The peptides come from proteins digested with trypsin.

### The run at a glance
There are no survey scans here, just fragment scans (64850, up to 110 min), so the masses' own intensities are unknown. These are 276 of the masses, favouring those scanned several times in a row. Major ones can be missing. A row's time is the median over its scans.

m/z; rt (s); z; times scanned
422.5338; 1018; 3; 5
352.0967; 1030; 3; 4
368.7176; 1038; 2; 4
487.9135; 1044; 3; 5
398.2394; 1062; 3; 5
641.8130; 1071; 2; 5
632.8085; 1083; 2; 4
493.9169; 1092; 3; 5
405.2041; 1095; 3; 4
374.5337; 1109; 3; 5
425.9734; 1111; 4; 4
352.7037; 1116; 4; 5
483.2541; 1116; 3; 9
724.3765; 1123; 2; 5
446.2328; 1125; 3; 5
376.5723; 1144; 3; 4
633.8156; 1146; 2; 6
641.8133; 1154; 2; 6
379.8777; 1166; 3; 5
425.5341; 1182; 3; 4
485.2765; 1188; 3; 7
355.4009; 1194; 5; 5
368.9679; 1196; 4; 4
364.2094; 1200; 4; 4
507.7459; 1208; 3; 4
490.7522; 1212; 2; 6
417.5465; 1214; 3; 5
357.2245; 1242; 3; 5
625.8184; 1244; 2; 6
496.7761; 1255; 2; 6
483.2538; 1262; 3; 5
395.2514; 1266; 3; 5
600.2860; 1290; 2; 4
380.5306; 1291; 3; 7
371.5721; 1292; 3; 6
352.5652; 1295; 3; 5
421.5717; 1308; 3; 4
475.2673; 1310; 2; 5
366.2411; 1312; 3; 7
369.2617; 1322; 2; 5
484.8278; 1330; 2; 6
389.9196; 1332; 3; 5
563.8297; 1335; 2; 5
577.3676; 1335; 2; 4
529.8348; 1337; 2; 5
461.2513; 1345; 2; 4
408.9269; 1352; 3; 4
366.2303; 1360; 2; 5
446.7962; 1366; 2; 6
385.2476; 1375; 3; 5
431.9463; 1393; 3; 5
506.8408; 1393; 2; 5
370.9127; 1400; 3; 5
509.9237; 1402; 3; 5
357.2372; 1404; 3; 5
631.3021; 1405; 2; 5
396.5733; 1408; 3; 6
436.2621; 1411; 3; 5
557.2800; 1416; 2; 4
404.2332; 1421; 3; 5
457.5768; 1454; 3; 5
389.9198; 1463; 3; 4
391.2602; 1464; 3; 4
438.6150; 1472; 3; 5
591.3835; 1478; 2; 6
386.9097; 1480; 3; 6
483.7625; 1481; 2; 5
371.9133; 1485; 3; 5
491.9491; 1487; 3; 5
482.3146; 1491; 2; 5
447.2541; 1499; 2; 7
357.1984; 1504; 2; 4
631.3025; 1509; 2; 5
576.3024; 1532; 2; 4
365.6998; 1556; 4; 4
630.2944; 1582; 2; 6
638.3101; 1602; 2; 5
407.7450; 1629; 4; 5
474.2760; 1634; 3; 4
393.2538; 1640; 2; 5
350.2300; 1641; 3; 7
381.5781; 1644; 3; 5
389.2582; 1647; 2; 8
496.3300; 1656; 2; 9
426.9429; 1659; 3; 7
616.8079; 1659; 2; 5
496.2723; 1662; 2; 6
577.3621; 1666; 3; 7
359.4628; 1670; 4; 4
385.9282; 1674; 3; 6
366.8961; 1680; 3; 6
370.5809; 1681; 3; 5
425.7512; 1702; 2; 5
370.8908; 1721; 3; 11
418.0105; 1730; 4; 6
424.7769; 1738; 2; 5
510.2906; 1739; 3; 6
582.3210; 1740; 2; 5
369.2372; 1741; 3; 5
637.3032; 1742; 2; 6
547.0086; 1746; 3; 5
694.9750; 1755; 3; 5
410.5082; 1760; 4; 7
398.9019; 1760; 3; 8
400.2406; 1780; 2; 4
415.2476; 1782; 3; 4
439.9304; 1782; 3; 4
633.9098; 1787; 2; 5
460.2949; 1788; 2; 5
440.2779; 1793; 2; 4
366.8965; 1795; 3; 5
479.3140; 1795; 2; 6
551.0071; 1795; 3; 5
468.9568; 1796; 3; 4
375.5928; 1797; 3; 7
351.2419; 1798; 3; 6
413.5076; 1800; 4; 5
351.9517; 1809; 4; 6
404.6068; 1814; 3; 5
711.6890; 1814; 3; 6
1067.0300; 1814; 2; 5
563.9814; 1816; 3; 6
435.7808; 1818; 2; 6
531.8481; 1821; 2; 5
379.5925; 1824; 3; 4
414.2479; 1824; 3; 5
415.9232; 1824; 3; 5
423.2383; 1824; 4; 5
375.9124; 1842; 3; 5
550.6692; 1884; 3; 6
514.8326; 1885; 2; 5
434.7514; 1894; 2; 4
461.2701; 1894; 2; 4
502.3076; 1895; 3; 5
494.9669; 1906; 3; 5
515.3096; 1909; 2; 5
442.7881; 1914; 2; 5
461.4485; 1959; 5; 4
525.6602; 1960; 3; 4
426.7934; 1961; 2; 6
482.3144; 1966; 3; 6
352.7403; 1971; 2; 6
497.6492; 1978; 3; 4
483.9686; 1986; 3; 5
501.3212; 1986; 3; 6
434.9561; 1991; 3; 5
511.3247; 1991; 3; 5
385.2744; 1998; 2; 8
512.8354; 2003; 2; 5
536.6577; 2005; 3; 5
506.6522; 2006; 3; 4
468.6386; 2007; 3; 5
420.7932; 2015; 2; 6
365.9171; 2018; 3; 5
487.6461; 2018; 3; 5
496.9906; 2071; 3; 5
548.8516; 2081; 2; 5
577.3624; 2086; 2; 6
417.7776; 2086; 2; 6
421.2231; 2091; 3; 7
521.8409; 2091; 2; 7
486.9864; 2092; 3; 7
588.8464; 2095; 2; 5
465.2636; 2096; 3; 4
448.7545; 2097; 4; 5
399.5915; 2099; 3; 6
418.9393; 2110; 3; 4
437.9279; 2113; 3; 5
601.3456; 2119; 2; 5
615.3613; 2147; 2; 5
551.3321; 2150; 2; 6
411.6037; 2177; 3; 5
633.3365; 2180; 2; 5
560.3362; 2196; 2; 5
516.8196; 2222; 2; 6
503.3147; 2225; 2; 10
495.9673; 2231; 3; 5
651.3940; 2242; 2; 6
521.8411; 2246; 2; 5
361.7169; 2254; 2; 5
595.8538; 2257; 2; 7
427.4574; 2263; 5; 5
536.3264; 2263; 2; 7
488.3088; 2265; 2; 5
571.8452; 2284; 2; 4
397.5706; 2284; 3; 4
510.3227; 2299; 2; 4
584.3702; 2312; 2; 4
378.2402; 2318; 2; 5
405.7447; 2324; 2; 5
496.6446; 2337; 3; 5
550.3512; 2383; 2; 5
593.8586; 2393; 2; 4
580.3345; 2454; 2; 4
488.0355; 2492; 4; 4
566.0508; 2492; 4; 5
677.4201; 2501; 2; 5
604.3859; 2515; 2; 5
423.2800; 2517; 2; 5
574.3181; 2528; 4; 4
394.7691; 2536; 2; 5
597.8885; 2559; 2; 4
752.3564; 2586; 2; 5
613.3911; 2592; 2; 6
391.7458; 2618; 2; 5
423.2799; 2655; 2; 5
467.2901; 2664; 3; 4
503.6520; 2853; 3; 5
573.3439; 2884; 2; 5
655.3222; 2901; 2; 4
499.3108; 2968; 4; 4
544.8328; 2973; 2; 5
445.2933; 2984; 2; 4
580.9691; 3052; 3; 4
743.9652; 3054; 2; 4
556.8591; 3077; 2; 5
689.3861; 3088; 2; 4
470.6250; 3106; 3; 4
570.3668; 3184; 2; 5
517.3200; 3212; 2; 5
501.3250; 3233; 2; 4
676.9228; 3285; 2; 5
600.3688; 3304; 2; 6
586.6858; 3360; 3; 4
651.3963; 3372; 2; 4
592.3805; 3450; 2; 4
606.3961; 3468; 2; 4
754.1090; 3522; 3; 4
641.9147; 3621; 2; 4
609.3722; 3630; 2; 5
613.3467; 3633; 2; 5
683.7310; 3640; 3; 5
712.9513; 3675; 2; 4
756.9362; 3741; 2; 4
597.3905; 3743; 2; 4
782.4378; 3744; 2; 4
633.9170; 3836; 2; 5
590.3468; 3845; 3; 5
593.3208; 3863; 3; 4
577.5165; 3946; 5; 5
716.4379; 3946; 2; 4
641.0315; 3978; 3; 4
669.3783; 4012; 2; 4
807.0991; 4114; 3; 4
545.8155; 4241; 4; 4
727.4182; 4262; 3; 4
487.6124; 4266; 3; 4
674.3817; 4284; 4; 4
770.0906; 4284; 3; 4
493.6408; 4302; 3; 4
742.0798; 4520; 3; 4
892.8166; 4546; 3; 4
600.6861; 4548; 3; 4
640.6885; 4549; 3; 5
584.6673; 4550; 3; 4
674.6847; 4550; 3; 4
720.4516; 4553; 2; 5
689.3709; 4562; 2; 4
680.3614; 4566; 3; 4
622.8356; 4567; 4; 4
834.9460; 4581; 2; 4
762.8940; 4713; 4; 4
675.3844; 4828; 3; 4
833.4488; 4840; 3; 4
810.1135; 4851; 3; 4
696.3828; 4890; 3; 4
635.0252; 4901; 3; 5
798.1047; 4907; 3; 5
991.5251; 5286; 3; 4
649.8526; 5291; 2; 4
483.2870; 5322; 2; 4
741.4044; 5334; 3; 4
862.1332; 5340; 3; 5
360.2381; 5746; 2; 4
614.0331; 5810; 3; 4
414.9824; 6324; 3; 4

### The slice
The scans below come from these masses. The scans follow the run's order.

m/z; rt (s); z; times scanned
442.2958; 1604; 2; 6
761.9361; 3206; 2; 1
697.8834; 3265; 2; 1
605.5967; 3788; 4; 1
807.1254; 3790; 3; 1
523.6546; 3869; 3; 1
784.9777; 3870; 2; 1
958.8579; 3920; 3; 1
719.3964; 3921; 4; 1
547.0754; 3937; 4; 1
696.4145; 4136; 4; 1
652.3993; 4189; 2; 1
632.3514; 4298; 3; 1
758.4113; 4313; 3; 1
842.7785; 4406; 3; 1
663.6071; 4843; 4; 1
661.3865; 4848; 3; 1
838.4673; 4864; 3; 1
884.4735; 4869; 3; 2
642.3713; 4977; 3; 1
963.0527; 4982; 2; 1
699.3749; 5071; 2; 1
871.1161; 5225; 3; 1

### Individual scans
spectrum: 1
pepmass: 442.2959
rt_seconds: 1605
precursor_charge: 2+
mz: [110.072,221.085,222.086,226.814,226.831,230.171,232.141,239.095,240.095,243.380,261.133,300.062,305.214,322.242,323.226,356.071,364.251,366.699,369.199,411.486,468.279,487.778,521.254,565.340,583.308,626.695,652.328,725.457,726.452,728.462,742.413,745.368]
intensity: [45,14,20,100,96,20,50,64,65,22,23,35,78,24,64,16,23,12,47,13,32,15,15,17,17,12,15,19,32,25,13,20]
Ions assigned: -
Peptide: unassigned

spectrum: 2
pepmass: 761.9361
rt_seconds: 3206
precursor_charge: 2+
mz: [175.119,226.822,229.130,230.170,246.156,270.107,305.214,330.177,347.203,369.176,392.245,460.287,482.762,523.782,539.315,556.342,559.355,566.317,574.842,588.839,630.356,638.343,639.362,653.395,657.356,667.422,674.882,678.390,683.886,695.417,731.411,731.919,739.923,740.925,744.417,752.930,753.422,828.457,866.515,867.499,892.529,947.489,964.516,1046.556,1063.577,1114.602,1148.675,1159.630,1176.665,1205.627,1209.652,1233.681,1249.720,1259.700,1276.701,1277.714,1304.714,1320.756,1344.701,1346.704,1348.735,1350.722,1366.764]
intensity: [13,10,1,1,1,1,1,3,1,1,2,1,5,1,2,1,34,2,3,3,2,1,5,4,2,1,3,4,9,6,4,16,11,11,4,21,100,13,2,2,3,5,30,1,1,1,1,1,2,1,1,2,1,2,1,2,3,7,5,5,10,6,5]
Ions assigned:
| m/z | ion |
|---|---|
| 175.119 | y(1) |
| 229.130 | y(2)-NH3 |
| 246.156 | y(2) |
| 270.107 | int. PGD |
| 305.214 | whole tag |
| 330.177 | y(3)-NH3 |
| 347.203 | y(3) |
| 369.176 | int. PGDV |
| 392.245 | b(1) |
| 460.287 | y(4) |
| 482.762 | b(6)^2+ |
| 523.782 | b(7)-NH3^2+ |
| 539.315 | b(2) |
| 559.355 | y(5) |
| 566.317 | y(10)^2+ |
| 588.839 | b(8)^2+ |
| 630.356 | b(9)-H2O^2+ |
| 639.362 | b(9)^2+ |
| 657.356 | y(6)-NH3 |
| 667.422 | a(3) |
| 674.882 | b(10)^2+ |
| 678.390 | b(3)-NH3 |
| 695.417 | b(3) |
| 731.411 | y(7) |
| 752.930 | precursor-H2O^2+ |
| 753.422 | precursor-NH3^2+ |
| 828.457 | y(8) |
| 947.489 | b(6)-NH3 |
| 964.516 | b(6) |
| 1046.556 | b(7)-NH3 |
| 1063.577 | b(7) |
| 1114.602 | y(10)-NH3 |
| 1148.675 | a(8) |
| 1176.665 | b(8) |
| 1249.720 | a(9) |
| 1259.700 | b(9)-H2O |
| 1277.714 | b(9) |
Peptide: (+304.21)-SFRPGDVITAR (prob. 0.99)

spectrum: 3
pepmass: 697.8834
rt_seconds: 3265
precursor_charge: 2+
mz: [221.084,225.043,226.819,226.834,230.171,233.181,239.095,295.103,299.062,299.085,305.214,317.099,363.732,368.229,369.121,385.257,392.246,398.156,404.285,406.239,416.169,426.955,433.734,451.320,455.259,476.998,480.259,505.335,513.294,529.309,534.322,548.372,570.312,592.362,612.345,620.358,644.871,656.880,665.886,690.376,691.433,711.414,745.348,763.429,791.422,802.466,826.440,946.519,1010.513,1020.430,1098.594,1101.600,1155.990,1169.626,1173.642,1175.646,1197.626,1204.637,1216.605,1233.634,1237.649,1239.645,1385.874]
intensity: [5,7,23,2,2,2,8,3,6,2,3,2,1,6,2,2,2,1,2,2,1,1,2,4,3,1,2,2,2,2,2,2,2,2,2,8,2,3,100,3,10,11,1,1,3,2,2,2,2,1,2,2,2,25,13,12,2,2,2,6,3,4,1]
Ions assigned:
| m/z | ion |
|---|---|
| 305.214 | whole tag |
| 368.229 | y(3)-NH3 |
| 385.257 | y(3) |
| 392.246 | b(1) |
| 455.259 | y(4)-NH3 |
| 505.335 | b(2) |
| 529.309 | y(5) |
| 592.362 | a(3) |
| 612.345 | y(6)-CH4SO |
| 620.358 | b(3) |
| 665.886 | precursor-CH4SO^2+ |
| 711.414 | y(7)-CH4SO |
| 802.466 | b(5)-CH4SO |
| 826.440 | y(8)-CH4SO |
| 946.519 | b(7)-CH4SO |
| 1010.513 | b(7) |
Peptide: (+304.21)-SLDVM(+15.99)GSPIR (prob. 0.90)

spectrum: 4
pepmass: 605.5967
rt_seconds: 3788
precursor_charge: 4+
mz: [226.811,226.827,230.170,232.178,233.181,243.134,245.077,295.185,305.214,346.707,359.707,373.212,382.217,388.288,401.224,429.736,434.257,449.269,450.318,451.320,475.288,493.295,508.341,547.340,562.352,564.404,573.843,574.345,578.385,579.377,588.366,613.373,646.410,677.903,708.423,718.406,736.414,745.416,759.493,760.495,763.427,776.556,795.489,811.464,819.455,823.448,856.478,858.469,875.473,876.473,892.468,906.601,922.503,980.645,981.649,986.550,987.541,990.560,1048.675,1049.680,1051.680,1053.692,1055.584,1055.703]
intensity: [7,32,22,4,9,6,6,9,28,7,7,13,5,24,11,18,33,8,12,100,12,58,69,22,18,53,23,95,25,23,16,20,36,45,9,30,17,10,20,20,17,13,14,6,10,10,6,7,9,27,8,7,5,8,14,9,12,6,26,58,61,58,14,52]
Ions assigned:
| m/z | ion |
|---|---|
| 305.214 | whole tag |
| 451.320 | y(1) |
| 475.288 | b(2)-H2O |
| 493.295 | b(2) |
| 508.341 | y(2) |
| 562.352 | y(3)-NH3 |
| 579.377 | y(3) |
| 677.903 | b(7)^2+ |
| 708.423 | y(4) |
| 718.406 | b(5)-H2O |
| 736.414 | b(5) |
| 823.448 | y(5) |
| 856.478 | b(10)^2+ |
| 922.503 | b(6) |
Peptide: (+304.21)-TSVGSWK(+304.21)LEDEAGK(+304.21) (prob. 0.99)

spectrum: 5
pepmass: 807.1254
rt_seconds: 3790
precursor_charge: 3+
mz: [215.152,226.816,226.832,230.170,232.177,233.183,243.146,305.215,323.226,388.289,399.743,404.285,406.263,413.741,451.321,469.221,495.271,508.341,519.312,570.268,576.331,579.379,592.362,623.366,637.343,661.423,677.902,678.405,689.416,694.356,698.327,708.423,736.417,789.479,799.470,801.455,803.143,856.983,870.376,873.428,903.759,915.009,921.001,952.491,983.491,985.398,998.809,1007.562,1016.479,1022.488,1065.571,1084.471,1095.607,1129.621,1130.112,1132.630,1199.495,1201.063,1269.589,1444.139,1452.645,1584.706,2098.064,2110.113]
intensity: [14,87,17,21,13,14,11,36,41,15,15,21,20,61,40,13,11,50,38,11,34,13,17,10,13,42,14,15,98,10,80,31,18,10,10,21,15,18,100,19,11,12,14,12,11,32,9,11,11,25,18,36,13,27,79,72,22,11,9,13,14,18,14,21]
The same neutral mass as scan 4, in a different charge state and at about the same time. Recurring here: that scan's b(5), b(7)^2+, y(1), y(2), y(3) and y(4).
Ions assigned:
| m/z | ion |
|---|---|
| 305.215 | whole tag |
| 406.263 | b(1) |
| 451.321 | y(1) |
| 508.341 | y(2) |
| 579.379 | y(3) |
| 592.362 | b(3) |
| 677.902 | b(7)^2+ |
| 678.405 | b(7)^2+ M+1 |
| 708.423 | y(4) |
| 736.417 | b(5) |
| 801.455 | precursor-NH3^3+ |
| 921.001 | b(11)^2+ |
| 952.491 | y(6) |
| 1007.562 | y(13)^2+ |
| 1065.571 | y(7) |
Peptide: (+304.21)-TSVGSWK(+304.21)LEDEAGK(+304.21) (prob. 0.99)

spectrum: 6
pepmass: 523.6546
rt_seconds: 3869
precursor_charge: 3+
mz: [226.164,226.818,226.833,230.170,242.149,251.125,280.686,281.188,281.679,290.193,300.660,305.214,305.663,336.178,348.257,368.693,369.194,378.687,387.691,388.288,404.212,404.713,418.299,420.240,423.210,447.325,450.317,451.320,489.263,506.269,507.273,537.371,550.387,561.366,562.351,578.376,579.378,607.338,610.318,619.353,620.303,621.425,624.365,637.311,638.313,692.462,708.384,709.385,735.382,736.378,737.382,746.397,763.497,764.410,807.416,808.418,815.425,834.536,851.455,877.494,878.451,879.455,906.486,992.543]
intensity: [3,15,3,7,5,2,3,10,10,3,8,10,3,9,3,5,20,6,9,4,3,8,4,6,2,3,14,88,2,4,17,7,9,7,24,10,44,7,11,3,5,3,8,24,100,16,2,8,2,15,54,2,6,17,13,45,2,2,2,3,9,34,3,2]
Ions assigned:
| m/z | ion |
|---|---|
| 226.164 | y(1)^2+ |
| 305.214 | whole tag |
| 418.299 | b(1) |
| 451.320 | y(1) |
| 550.387 | y(2) |
| 621.425 | y(3) |
| 692.462 | y(4) |
| 746.397 | b(5)-H2O |
| 764.410 | b(5) |
| 877.494 | b(6) |
Peptide: (+304.21)-LSDSGLAAVK(+304.21) (prob. 0.99)
Apparently also in the isolation window: (+304.21)-DSMVAALQK(+304.21)/3 at m/z 524.31, with b(2) 507.273, y(2) 579.378, b(3) 638.313, b(4) 737.382, y(4) 763.497, b(5) 808.418, y(5) 834.536, b(6) 879.455, b(7) 992.543

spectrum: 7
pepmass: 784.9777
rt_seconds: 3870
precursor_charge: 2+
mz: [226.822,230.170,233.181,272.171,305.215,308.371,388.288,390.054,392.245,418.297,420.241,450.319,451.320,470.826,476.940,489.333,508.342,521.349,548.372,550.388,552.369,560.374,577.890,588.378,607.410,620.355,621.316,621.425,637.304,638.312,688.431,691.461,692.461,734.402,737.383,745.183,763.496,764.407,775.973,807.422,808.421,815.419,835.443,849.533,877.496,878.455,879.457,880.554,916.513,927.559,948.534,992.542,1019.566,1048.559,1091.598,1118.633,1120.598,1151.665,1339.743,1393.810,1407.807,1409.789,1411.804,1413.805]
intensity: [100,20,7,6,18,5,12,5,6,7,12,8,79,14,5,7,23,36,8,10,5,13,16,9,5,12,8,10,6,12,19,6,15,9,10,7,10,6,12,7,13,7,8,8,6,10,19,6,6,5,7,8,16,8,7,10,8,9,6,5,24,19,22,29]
Same neutral mass as scan 6, at another charge and at about the same time. Recurring here: that scan's b(1), b(5), b(6), y(1), y(2), y(3) and y(4).
Ions assigned:
| m/z | ion |
|---|---|
| 305.215 | whole tag |
| 418.297 | b(1) |
| 451.320 | y(1) |
| 550.388 | y(2) |
| 620.355 | b(3) |
| 621.425 | y(3) |
| 692.461 | y(4) |
| 764.407 | b(5) |
| 775.973 | precursor-H2O^2+ |
| 877.496 | b(6) |
| 948.534 | b(7) |
| 1019.566 | b(8) |
| 1118.633 | b(9) |
| 1151.665 | y(9) |
Peptide: (+304.21)-LSDSGLAAVK(+304.21) (prob. 0.99)
Apparently also in the isolation window: (+304.21)-DSMVAALQK(+304.21)/2 at m/z 785.96, with b(3) 638.312, b(4) 737.383, y(4) 763.496, b(5) 808.421, b(6) 879.457, b(7) 992.542, b(8) 1120.598

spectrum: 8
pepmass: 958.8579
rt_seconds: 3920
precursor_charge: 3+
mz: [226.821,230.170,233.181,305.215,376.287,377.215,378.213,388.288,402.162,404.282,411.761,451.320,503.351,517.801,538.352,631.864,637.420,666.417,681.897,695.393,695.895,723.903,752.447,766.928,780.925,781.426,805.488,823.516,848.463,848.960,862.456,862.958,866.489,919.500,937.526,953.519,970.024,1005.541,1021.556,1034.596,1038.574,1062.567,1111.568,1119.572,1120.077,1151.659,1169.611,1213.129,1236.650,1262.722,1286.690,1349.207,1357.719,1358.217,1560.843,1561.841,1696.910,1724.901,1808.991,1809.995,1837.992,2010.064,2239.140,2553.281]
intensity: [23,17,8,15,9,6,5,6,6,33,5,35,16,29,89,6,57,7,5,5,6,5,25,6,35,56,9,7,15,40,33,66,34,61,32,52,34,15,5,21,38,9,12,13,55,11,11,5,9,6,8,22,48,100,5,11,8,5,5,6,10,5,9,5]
Ions assigned:
| m/z | ion |
|---|---|
| 305.215 | whole tag |
| 376.287 | a(1) |
| 402.162 | int. TAND |
| 404.282 | b(1) |
| 411.761 | b(4)^2+ |
| 451.320 | y(1) |
| 503.351 | b(2) |
| 517.801 | b(6)^2+ |
| 538.352 | y(2) |
| 637.420 | y(3) |
| 666.417 | b(3) |
| 695.393 | b(9)^2+ |
| 695.895 | b(9)^2+ M+1 |
| 723.903 | b(10)^2+ |
| 752.447 | y(4) |
| 780.925 | b(11)^2+ |
| 781.426 | b(11)^2+ M+1 |
| 805.488 | b(4)-NH3 |
| 862.456 | b(12)^2+ |
| 862.958 | b(12)^2+ M+1 |
| 866.489 | y(5) |
| 937.526 | y(6) |
| 1021.556 | y(7)-NH3 |
| 1034.596 | b(6) |
| 1038.574 | y(7) |
| 1119.572 | b(17)^2+ |
| 1151.659 | y(8) |
| 1560.843 | b(11) |
Peptide: (+304.21)-VVYRPDINQGNYLTANDVSK(+304.21) (prob. 0.99)

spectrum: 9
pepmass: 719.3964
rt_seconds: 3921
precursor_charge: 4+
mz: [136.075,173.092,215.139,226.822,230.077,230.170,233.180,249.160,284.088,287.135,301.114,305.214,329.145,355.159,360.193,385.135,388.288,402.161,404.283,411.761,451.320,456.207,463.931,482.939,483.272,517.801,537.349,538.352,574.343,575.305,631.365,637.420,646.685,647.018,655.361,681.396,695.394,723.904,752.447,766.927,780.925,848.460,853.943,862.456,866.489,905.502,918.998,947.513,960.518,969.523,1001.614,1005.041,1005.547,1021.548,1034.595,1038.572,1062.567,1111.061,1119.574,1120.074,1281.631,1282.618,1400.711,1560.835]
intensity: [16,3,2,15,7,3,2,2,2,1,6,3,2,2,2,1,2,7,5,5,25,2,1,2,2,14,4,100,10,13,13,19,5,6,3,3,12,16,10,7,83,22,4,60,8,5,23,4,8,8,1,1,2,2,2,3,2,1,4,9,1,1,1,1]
Same neutral mass as scan 8, at another charge and at about the same time. Recurring here: that scan's b(12)^2+, b(17)^2+, y(1), y(2), y(3), y(4), y(5) and y(7).
Ions assigned:
| m/z | ion |
|---|---|
| 136.075 | Y immonium |
| 173.092 | int. TA |
| 215.139 | int. LT |
| 230.077 | int. ND |
| 287.135 | int. TAN |
| 301.114 | int. AND |
| 305.214 | whole tag |
| 329.145 | int. NDV |
| 402.161 | int. TAND |
| 404.283 | b(1) |
| 411.761 | b(4)^2+ |
| 451.320 | y(1) |
| 517.801 | b(6)^2+ |
| 538.352 | y(2) |
| 574.343 | b(7)^2+ |
| 631.365 | b(8)^2+ |
| 637.420 | y(3) |
| 695.394 | b(9)^2+ |
| 723.904 | b(10)^2+ |
| 752.447 | y(4) |
| 780.925 | b(11)^2+ |
| 853.943 | b(12)-NH3^2+ |
| 862.456 | b(12)^2+ |
| 866.489 | y(5) |
| 918.998 | b(13)^2+ |
| 960.518 | b(14)-H2O^2+ |
| 969.523 | b(14)^2+ |
| 1005.041 | b(15)^2+ |
| 1005.547 | b(15)^2+ M+1 |
| 1021.548 | y(7)-NH3 |
| 1034.595 | b(6) |
| 1038.572 | y(7) |
| 1111.061 | b(17)-NH3^2+ |
| 1119.574 | b(17)^2+ |
| 1120.074 | b(17)^2+ M+1 |
| 1560.835 | b(11) |
Peptide: (+304.21)-VVYRPDINQGNYLTANDVSK(+304.21) (prob. 0.99)

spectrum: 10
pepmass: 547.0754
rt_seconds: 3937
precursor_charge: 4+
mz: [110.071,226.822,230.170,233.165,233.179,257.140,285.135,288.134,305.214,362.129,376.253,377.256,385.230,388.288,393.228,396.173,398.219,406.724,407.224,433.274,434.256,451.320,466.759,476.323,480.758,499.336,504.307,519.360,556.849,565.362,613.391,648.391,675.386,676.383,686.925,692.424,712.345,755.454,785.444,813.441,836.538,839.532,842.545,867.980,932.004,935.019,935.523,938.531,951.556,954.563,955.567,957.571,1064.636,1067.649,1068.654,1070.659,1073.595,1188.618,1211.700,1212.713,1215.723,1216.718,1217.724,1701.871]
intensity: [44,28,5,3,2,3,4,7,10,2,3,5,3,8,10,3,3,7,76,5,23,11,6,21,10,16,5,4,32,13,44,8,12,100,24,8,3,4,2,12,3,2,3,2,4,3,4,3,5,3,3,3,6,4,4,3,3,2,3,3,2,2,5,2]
Ions assigned:
| m/z | ion |
|---|---|
| 110.071 | H immonium |
| 257.140 | int. HF-CO |
| 285.135 | int. HF |
| 305.214 | whole tag |
| 398.219 | b(4)-H2O^2+ |
| 407.224 | b(4)^2+ |
| 434.256 | b(1) |
| 451.320 | y(1) |
| 480.758 | b(5)^2+ |
| 499.336 | y(3)^2+ |
| 556.849 | y(4)^2+ |
| 565.362 | y(2) |
| 613.391 | y(5)^2+ |
| 648.391 | a(3) |
| 676.383 | b(3) |
| 686.925 | y(6)^2+ |
| 755.454 | y(7)^2+ |
| 785.444 | a(4) |
| 813.441 | b(4) |
| 867.980 | b(9)^2+ |
| 1073.595 | b(6) |
| 1188.618 | b(7) |
Peptide: (+304.21)-ELEHFIDK(+304.21)NK(+304.21) (prob. 0.99)

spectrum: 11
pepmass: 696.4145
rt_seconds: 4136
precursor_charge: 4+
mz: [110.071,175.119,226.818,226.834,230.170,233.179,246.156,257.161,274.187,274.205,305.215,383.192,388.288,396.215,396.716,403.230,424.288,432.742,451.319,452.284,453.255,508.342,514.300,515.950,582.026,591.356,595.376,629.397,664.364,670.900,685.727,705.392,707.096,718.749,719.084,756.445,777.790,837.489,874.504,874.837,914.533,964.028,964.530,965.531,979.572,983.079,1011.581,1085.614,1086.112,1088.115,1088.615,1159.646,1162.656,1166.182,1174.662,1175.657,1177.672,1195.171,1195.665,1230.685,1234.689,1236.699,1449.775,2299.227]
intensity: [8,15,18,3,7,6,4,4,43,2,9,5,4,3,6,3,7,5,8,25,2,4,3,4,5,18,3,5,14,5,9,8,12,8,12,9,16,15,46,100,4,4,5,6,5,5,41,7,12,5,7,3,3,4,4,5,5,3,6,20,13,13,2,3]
Ions assigned:
| m/z | ion |
|---|---|
| 175.119 | y(1) |
| 257.161 | y(2)-NH3 |
| 274.187 | y(2) |
| 305.215 | whole tag |
| 383.192 | int. PGEV |
| 403.230 | y(3) |
| 424.288 | a(1) |
| 452.284 | b(1) |
| 591.356 | b(7)^3+ |
| 629.397 | y(5) |
| 664.364 | b(3) |
| 685.727 | b(10)^3+ |
| 707.096 | y(13)^3+ |
| 718.749 | b(11)^3+ |
| 719.084 | b(11)^3+ M+1 |
| 756.445 | b(12)^3+ |
| 777.790 | y(15)^3+ |
| 914.533 | y(8) |
| 1011.581 | y(9) |
| 1166.182 | y(15)^2+ |
Peptide: (+304.21)-FPDK(+304.21)ENK(+304.21)PGEVILEVR (prob. 0.98)

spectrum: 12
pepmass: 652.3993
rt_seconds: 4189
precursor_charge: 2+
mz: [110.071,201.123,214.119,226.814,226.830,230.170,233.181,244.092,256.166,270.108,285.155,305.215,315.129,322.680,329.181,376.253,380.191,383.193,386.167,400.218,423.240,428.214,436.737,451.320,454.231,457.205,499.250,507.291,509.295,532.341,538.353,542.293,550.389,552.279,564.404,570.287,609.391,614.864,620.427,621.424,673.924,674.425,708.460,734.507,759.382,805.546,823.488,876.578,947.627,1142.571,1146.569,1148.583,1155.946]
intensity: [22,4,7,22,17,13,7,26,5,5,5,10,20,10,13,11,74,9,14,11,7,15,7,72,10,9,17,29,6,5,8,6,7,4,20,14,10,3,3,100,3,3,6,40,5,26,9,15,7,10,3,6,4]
Ions assigned:
| m/z | ion |
|---|---|
| 214.119 | int. AAA |
| 244.092 | b(3) |
| 256.166 | int. IAA |
| 305.215 | whole tag |
| 400.218 | a(5) |
| 428.214 | b(5) |
| 451.320 | y(1) |
| 499.250 | b(6) |
| 542.293 | a(7) |
| 552.279 | b(7)-H2O |
| 564.404 | y(2) |
| 570.287 | b(7) |
| 621.424 | y(3) |
| 734.507 | y(4) |
| 805.546 | y(5) |
| 876.578 | y(6) |
| 947.627 | y(7) |
Peptide: AGDIAAAIGLK(+304.21) (prob. 0.99)

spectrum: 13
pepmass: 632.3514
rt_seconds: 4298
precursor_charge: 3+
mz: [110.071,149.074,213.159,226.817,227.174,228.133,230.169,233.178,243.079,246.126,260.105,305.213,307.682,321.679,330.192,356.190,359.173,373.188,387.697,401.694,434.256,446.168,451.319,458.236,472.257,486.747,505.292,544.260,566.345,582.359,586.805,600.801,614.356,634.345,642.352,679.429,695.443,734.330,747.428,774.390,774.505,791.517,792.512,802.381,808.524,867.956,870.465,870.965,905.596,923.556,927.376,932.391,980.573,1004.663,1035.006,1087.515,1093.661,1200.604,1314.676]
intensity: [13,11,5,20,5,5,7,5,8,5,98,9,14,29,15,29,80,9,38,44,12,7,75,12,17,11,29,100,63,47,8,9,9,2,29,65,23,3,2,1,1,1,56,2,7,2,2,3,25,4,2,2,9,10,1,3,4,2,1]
Ions assigned:
| m/z | ion |
|---|---|
| 110.071 | H immonium |
| 227.174 | int. LL |
| 305.213 | whole tag |
| 321.679 | b(3)^2+ |
| 401.694 | b(4)^2+ |
| 434.256 | b(1) |
| 446.168 | int. C(+57.02)LGD |
| 451.319 | y(1) |
| 458.236 | b(5)^2+ |
| 486.747 | b(6)^2+ |
| 505.292 | b(2) |
| 544.260 | b(7)^2+ |
| 582.359 | y(2) |
| 600.801 | b(8)^2+ |
| 614.356 | a(3) |
| 642.352 | b(3) |
| 695.443 | y(3) |
| 774.390 | a(4) |
| 802.381 | b(4) |
| 808.524 | y(4) |
| 923.556 | y(5) |
| 980.573 | y(6) |
| 1087.515 | b(7) |
| 1093.661 | y(7) |
| 1200.604 | b(8) |
Peptide: (+304.21)-EAHC(+57.02)LGDLLMK(+304.21) (prob. 0.99)

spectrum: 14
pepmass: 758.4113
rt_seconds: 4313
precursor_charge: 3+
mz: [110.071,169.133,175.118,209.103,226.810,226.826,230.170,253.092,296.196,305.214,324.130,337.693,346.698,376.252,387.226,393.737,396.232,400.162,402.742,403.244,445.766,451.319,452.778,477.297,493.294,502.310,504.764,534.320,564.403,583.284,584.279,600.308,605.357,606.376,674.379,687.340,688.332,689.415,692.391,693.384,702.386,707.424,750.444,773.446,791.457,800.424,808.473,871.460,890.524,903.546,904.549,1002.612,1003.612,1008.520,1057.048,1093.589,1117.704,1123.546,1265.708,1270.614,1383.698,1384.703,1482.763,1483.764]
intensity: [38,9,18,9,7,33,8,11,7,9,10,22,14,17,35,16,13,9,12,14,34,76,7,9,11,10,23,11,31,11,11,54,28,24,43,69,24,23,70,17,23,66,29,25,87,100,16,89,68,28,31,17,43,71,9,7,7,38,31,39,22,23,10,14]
Ions assigned:
| m/z | ion |
|---|---|
| 110.071 | H immonium |
| 175.118 | y(1) |
| 209.103 | int. HA |
| 253.092 | int. DH |
| 305.214 | whole tag |
| 324.130 | int. DHA |
| 376.252 | b(1) |
| 400.162 | int. FDH |
| 477.297 | b(2) |
| 504.764 | y(9)^2+ |
| 534.320 | b(3) |
| 583.284 | y(5)-NH3 |
| 600.308 | y(5) |
| 605.357 | b(4) |
| 674.379 | b(5)-H2O |
| 687.340 | y(6) |
| 692.391 | b(5) |
| 773.446 | b(6)-H2O |
| 791.457 | b(6) |
| 800.424 | y(7) |
| 871.460 | y(8) |
| 890.524 | b(7) |
| 1003.612 | b(8) |
| 1008.520 | y(9) |
| 1123.546 | y(10) |
| 1265.708 | b(10) |
| 1270.614 | y(11) |
| 1383.698 | y(12) |
| 1384.703 | y(12) M+1 |
| 1482.763 | y(13) |
| 1483.764 | y(13) M+1 |
Peptide: (+304.21)-ATGASVVLFDHALSPAQER (prob. 0.99)
Apparently also in the isolation window: (+304.21)-STLTPVVISNM(+15.99)DEIK(+304.21)/3 at m/z 757.76, with y(1) 451.319, b(2) 493.294, y(2) 564.403, b(3) 606.376, b(4) 707.424, y(4) 808.473, b(6) 903.546, b(7) 1002.612

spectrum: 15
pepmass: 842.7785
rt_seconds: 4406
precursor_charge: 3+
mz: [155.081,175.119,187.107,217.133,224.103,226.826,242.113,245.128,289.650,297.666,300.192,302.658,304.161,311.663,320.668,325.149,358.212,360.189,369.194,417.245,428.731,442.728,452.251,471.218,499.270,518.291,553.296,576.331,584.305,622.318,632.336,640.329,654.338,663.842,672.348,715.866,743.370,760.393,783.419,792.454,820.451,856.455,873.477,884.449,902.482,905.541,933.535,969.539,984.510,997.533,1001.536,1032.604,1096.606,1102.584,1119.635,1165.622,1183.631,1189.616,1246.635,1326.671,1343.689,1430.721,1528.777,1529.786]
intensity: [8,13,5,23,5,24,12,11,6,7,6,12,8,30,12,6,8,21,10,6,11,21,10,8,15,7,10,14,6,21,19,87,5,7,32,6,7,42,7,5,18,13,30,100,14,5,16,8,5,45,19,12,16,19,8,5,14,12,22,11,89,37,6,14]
Ions assigned:
| m/z | ion |
|---|---|
| 155.081 | int. PG |
| 175.119 | y(1) |
| 187.107 | int. VS |
| 217.133 | int. PF-CO |
| 224.103 | int. SPG-H2O |
| 242.113 | int. SPG |
| 245.128 | int. PF |
| 300.192 | int. LVS |
| 304.161 | y(2) |
| 358.212 | int. PFL |
| 417.245 | y(3) |
| 428.731 | y(7)-NH3^2+ |
| 452.251 | b(1) |
| 471.218 | int. PGSTQ |
| 518.291 | y(4) |
| 553.296 | b(2) |
| 576.331 | b(3)-CH4SO |
| 584.305 | int. PGSTQI |
| 622.318 | b(3)-H2O |
| 632.336 | y(5) |
| 640.329 | b(3) |
| 663.842 | y(12)-NH3^2+ |
| 672.348 | y(12)^2+ |
| 715.866 | y(13)^2+ |
| 743.370 | y(6)-NH3 |
| 760.393 | y(6) |
| 820.451 | b(5)-CH4SO |
| 856.455 | y(7)-NH3 |
| 873.477 | y(7) |
| 884.449 | b(5) |
| 933.535 | b(6)-CH4SO |
| 969.539 | a(6) |
| 984.510 | y(8)-NH3 |
| 997.533 | b(6) |
| 1001.536 | y(8) |
| 1032.604 | b(7)-CH4SO |
| 1096.606 | b(7) |
| 1102.584 | y(9) |
| 1119.635 | b(8)-CH4SO |
| 1165.622 | b(8)-H2O |
| 1183.631 | b(8) |
| 1189.616 | y(10) |
| 1246.635 | y(11) |
| 1326.671 | y(12)-NH3 |
| 1343.689 | y(12) |
| 1430.721 | y(13) |
| 1529.786 | y(14) |
Peptide: (+304.21)-M(+15.99)TSPFLVSPGSTQIQNTIER (prob. 0.99)

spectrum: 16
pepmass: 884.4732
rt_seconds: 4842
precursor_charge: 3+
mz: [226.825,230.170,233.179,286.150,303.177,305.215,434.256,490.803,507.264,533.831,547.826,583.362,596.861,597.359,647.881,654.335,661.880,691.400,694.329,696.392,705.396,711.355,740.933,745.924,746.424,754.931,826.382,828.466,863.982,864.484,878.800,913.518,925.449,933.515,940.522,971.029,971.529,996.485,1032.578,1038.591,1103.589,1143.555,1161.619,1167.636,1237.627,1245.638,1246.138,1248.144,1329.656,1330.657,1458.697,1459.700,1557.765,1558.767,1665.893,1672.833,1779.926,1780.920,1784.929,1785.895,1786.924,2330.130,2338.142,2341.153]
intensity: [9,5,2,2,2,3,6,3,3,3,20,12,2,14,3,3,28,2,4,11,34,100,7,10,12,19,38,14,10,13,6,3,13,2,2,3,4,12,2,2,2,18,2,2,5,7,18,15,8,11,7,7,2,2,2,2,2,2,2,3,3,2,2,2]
Ions assigned:
| m/z | ion |
|---|---|
| 286.150 | y(3)-NH3 |
| 303.177 | y(3) |
| 305.215 | whole tag |
| 434.256 | b(1) |
| 490.803 | b(3)^2+ |
| 507.264 | y(5) |
| 547.826 | b(4)^2+ |
| 597.359 | b(5)^2+ |
| 654.335 | y(6) |
| 661.880 | b(6)^2+ |
| 694.329 | y(7)-NH3 |
| 696.392 | b(7)-H2O^2+ |
| 705.396 | b(7)^2+ |
| 711.355 | y(7) |
| 745.924 | b(8)-H2O^2+ |
| 746.424 | b(8)-NH3^2+ |
| 754.931 | b(8)^2+ |
| 828.466 | b(9)^2+ |
| 863.982 | b(10)^2+ |
| 864.484 | b(10)^2+ M+1 |
| 913.518 | b(11)^2+ |
Peptide: (+304.21)-EK(+304.21)NNVESVFAVNGFGFAGR as its M+1 isotope (prob. 0.90)

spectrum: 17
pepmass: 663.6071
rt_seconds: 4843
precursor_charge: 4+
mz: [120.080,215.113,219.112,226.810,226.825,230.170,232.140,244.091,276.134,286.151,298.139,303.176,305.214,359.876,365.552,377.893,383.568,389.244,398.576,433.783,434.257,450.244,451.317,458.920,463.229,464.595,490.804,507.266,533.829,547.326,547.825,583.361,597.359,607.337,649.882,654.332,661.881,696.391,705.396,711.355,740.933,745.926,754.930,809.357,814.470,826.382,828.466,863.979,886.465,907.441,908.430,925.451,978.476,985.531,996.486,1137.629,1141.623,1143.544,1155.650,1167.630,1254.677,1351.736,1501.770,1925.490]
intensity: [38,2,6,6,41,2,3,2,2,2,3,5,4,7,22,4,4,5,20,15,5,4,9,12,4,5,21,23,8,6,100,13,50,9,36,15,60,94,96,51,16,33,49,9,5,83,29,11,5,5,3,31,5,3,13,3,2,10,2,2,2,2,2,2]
Ions assigned:
| m/z | ion |
|---|---|
| 120.080 | F immonium |
| 215.113 | y(2)-NH3 |
| 219.112 | int. FA |
| 232.140 | y(2) |
| 276.134 | int. GFA |
| 286.151 | y(3)-NH3 |
| 303.176 | y(3) |
| 305.214 | whole tag |
| 433.783 | b(2)^2+ |
| 434.257 | b(1) |
| 450.244 | y(4) |
| 490.804 | b(3)^2+ |
| 507.266 | y(5) |
| 547.825 | b(4)^2+ |
| 597.359 | b(5)^2+ |
| 654.332 | y(6) |
| 661.881 | b(6)^2+ |
| 696.391 | b(7)-H2O^2+ |
| 705.396 | b(7)^2+ |
| 711.355 | y(7) |
| 745.926 | b(8)-H2O^2+ |
| 754.930 | b(8)^2+ |
| 828.466 | b(9)^2+ |
| 863.979 | b(10)^2+ |
| 907.441 | y(9)-NH3 |
| 978.476 | y(10)-NH3 |
Peptide: (+304.21)-EK(+304.21)NNVESVFAVNGFGFAGR as its M+1 isotope (prob. 0.90)

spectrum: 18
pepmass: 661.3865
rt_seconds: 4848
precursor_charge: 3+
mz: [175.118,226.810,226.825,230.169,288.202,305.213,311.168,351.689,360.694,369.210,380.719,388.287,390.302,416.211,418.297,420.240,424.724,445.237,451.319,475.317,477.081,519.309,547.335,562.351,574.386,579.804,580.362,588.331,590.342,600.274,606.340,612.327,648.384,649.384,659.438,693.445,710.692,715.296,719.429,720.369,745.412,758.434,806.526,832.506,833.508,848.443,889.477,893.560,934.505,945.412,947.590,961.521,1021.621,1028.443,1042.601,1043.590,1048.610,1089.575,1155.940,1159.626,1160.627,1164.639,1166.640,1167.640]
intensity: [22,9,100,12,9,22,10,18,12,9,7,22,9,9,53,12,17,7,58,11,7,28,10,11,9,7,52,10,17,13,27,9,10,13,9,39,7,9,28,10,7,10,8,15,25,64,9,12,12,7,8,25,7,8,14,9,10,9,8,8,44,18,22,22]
Ions assigned:
| m/z | ion |
|---|---|
| 305.213 | whole tag |
| 420.240 | b(1) |
| 451.319 | y(1) |
| 519.309 | b(2) |
| 562.351 | y(2)-H2O |
| 580.362 | y(2) |
| 588.331 | b(3)-H2O |
| 606.340 | b(3) |
| 693.445 | y(3) |
| 806.526 | y(4) |
| 848.443 | b(5) |
| 893.560 | y(5) |
| 961.521 | b(6) |
| 1021.621 | y(6) |
| 1089.575 | b(7) |
Peptide: (+304.21)-DVSNQIQSILEK(+304.21) (prob. 0.99)

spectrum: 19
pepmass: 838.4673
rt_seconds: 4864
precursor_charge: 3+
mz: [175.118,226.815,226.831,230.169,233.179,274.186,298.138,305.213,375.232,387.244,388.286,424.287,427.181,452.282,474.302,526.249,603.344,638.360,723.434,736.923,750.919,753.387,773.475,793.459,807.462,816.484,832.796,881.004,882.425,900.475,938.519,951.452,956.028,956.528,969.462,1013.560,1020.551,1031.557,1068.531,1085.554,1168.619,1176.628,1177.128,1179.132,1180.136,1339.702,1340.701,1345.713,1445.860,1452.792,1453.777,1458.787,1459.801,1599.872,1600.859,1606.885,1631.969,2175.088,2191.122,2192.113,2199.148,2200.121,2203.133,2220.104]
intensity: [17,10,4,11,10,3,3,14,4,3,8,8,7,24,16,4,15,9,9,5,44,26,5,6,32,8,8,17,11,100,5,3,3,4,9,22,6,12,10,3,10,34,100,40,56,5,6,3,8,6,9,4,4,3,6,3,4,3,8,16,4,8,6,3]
Ions assigned:
| m/z | ion |
|---|---|
| 175.118 | y(1) |
| 274.186 | y(2) |
| 298.138 | int. PAE |
| 305.213 | whole tag |
| 375.232 | y(3) |
| 424.287 | a(1) |
| 427.181 | int. PAEE |
| 452.282 | b(1) |
| 474.302 | y(4) |
| 526.249 | int. PAEEV |
| 603.344 | y(5) |
| 638.360 | b(2) |
| 723.434 | y(10)^2+ |
| 750.919 | b(7)^2+ |
| 753.387 | b(3) |
| 807.462 | b(8)^2+ |
| 816.484 | y(12)^2+ |
| 832.796 | precursor-NH3^3+ |
| 881.004 | y(13)^2+ |
| 882.425 | b(4) |
| 900.475 | y(8) |
| 938.519 | y(14)^2+ |
| 951.452 | b(5)-H2O |
| 956.028 | b(11)^2+ |
| 956.528 | b(11)^2+ M+1 |
| 969.462 | b(5) |
| 1013.560 | y(9) |
| 1020.551 | b(12)^2+ |
| 1031.557 | y(15)^2+ |
| 1068.531 | b(6) |
| 1445.860 | y(10) |
| 1631.969 | y(12) |
Peptide: (+304.21)-FWDESVK(+304.21)IPAEEVTVR (prob. 0.99)

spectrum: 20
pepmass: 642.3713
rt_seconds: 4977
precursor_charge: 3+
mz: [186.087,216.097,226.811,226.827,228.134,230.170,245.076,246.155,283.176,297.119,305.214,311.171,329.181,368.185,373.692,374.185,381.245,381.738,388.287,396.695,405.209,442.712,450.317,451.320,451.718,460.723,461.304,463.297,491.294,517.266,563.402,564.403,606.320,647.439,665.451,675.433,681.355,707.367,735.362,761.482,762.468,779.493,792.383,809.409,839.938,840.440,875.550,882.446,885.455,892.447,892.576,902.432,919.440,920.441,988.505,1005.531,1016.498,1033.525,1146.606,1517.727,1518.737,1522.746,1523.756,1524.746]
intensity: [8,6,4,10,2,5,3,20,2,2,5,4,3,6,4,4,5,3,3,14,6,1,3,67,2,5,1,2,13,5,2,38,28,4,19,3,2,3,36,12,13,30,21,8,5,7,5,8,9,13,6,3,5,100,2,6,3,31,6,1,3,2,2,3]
Ions assigned:
| m/z | ion |
|---|---|
| 186.087 | int. GQ |
| 216.097 | int. NT |
| 228.134 | int. LN |
| 245.076 | int. DE |
| 305.214 | whole tag |
| 311.171 | int. LNT-H2O |
| 329.181 | int. LNT |
| 381.245 | y(4)-H2O^2+ |
| 381.738 | y(4)-NH3^2+ |
| 451.320 | y(1) |
| 463.297 | a(1) |
| 491.294 | b(1) |
| 564.403 | y(2) |
| 606.320 | b(2) |
| 647.439 | y(3)-H2O |
| 665.451 | y(3) |
| 707.367 | a(3) |
| 735.362 | b(3) |
| 761.482 | y(4)-H2O |
| 762.468 | y(4)-NH3 |
| 779.493 | y(4) |
| 792.383 | b(4) |
| 875.550 | y(5)-NH3 |
| 892.447 | a(5) |
| 892.576 | y(5) |
| 902.432 | b(5)-H2O |
| 920.441 | b(5) |
| 1005.531 | a(6) |
| 1016.498 | b(6)-NH3 |
| 1033.525 | b(6) |
| 1146.606 | b(7) |
Peptide: (+304.21)-WDEGQLLNTLK(+304.21) (prob. 0.99)

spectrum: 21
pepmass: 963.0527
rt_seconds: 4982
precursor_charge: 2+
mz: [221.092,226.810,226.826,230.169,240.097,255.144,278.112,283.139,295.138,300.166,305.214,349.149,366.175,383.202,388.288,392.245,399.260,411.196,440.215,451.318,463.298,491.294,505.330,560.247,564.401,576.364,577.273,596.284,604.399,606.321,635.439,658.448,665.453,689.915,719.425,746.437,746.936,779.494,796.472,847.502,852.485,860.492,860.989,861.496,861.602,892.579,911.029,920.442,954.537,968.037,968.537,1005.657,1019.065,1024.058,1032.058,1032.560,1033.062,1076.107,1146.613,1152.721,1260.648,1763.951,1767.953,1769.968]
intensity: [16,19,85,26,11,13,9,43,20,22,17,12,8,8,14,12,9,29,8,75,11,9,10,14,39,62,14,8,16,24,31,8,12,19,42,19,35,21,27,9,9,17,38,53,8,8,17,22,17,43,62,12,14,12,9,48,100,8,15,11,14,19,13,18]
The same neutral mass as scan 20, in a different charge state and at about the same time. Shared peaks include scan 20's b(2), b(5), b(7), y(1), y(2), y(3), y(4) and y(5).
Ions assigned:
| m/z | ion |
|---|---|
| 305.214 | whole tag |
| 451.318 | y(1) |
| 463.298 | a(1) |
| 491.294 | b(1) |
| 564.401 | y(2) |
| 606.321 | b(2) |
| 665.453 | y(3) |
| 779.494 | y(4) |
| 892.579 | y(5) |
| 920.442 | b(5) |
| 954.537 | precursor-NH3^2+ |
| 1005.657 | y(6) |
| 1146.613 | b(7) |
| 1260.648 | b(8) |
Peptide: (+304.21)-WDEGQLLNTLK(+304.21) (prob. 0.99)

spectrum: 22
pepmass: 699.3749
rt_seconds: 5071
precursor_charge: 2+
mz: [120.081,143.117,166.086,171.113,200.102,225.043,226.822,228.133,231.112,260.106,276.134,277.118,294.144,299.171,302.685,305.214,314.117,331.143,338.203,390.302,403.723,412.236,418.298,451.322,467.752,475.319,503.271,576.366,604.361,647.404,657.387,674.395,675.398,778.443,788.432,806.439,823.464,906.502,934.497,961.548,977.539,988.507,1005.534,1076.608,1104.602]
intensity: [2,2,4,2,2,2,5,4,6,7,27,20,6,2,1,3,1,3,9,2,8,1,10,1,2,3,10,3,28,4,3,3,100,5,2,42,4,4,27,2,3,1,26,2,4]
Ions assigned:
| m/z | ion |
|---|---|
| 120.081 | F immonium |
| 143.117 | int. AV-CO |
| 166.086 | y(1) |
| 171.113 | int. AV |
| 200.102 | int. QA |
| 228.133 | int. VQ |
| 260.106 | int. MQ |
| 276.134 | y(2)-H2O |
| 277.118 | y(2)-NH3 |
| 294.144 | y(2) |
| 299.171 | int. QAV |
| 305.214 | whole tag |
| 331.143 | int. AMQ |
| 390.302 | a(1) |
| 418.298 | b(1) |
| 475.319 | b(2) |
| 576.366 | a(3) |
| 604.361 | b(3) |
| 647.404 | a(4) |
| 657.387 | b(4)-H2O |
| 675.398 | b(4) |
| 778.443 | a(5) |
| 788.432 | b(5)-H2O |
| 806.439 | b(5) |
| 906.502 | a(6) |
| 934.497 | b(6) |
| 977.539 | a(7) |
| 988.507 | b(7)-NH3 |
| 1005.534 | b(7) |
| 1076.608 | a(8) |
| 1104.602 | b(8) |
Peptide: (+304.21)-LGEAMQAVQF (prob. 0.99)

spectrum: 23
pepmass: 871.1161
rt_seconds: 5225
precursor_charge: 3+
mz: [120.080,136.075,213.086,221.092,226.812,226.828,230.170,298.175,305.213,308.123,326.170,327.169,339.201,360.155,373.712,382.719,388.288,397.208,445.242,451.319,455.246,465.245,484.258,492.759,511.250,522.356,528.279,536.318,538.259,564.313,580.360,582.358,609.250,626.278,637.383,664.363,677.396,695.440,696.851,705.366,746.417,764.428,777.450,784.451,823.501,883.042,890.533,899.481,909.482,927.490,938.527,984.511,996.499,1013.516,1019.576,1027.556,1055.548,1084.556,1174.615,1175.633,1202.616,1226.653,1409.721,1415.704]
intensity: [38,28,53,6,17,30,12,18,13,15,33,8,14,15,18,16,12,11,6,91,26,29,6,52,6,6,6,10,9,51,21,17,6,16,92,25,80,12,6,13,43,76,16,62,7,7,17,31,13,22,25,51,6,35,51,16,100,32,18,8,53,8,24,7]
Ions assigned:
| m/z | ion |
|---|---|
| 120.080 | F immonium |
| 136.075 | Y immonium |
| 213.086 | int. PD |
| 221.092 | int. YG |
| 305.213 | whole tag |
| 308.123 | int. SYG |
| 326.170 | int. PDI |
| 360.155 | int. FPD |
| 397.208 | int. PDIA |
| 451.319 | y(1) |
| 465.245 | b(1) |
| 511.250 | int. PDIAN |
| 536.318 | a(2) |
| 564.313 | b(2) |
| 580.360 | y(2) |
| 626.278 | int. PDIAND |
| 637.383 | y(3) |
| 677.396 | b(3) |
| 696.851 | y(10)-NH3^2+ |
| 705.366 | y(10)^2+ |
| 746.417 | b(4)-H2O |
| 764.428 | b(4) |
| 784.451 | y(4) |
| 899.481 | y(5) |
| 909.482 | b(5)-H2O |
| 927.490 | b(5) |
| 984.511 | b(6) |
| 996.499 | y(6)-NH3 |
| 1013.516 | y(6) |
| 1027.556 | a(7) |
| 1055.548 | b(7) |
| 1084.556 | y(7) |
| 1174.615 | a(8) |
| 1202.616 | b(8) |
| 1409.721 | y(10) |
Peptide: (+304.21)-C(+57.02)VLSYGAFPDIANDFGEK(+304.21) (prob. 0.99)

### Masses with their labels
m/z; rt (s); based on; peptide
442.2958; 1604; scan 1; unknown
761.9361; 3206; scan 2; (+304.21)-SFRPGDVITAR
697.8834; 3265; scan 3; (+304.21)-SLDVM(+15.99)GSPIR
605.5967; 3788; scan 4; (+304.21)-TSVGSWK(+304.21)LEDEAGK(+304.21)
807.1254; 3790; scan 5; (+304.21)-TSVGSWK(+304.21)LEDEAGK(+304.21)
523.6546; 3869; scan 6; (+304.21)-LSDSGLAAVK(+304.21)
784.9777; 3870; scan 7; (+304.21)-LSDSGLAAVK(+304.21)
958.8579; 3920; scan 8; (+304.21)-VVYRPDINQGNYLTANDVSK(+304.21)
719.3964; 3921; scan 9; (+304.21)-VVYRPDINQGNYLTANDVSK(+304.21)
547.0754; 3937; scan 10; (+304.21)-ELEHFIDK(+304.21)NK(+304.21)
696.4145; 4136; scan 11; (+304.21)-FPDK(+304.21)ENK(+304.21)PGEVILEVR
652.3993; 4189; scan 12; AGDIAAAIGLK(+304.21)
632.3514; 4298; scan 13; (+304.21)-EAHC(+57.02)LGDLLMK(+304.21)
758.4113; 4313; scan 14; (+304.21)-ATGASVVLFDHALSPAQER
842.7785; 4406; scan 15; (+304.21)-M(+15.99)TSPFLVSPGSTQIQNTIER
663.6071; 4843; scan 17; (+304.21)-EK(+304.21)NNVESVFAVNGFGFAGR as its M+1 isotope
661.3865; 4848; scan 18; (+304.21)-DVSNQIQSILEK(+304.21)
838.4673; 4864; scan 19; (+304.21)-FWDESVK(+304.21)IPAEEVTVR
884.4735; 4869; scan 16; (+304.21)-EK(+304.21)NNVESVFAVNGFGFAGR as its M+1 isotope
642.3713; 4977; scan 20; (+304.21)-WDEGQLLNTLK(+304.21)
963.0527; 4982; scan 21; (+304.21)-WDEGQLLNTLK(+304.21)
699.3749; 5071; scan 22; (+304.21)-LGEAMQAVQF
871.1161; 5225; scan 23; (+304.21)-C(+57.02)VLSYGAFPDIANDFGEK(+304.21)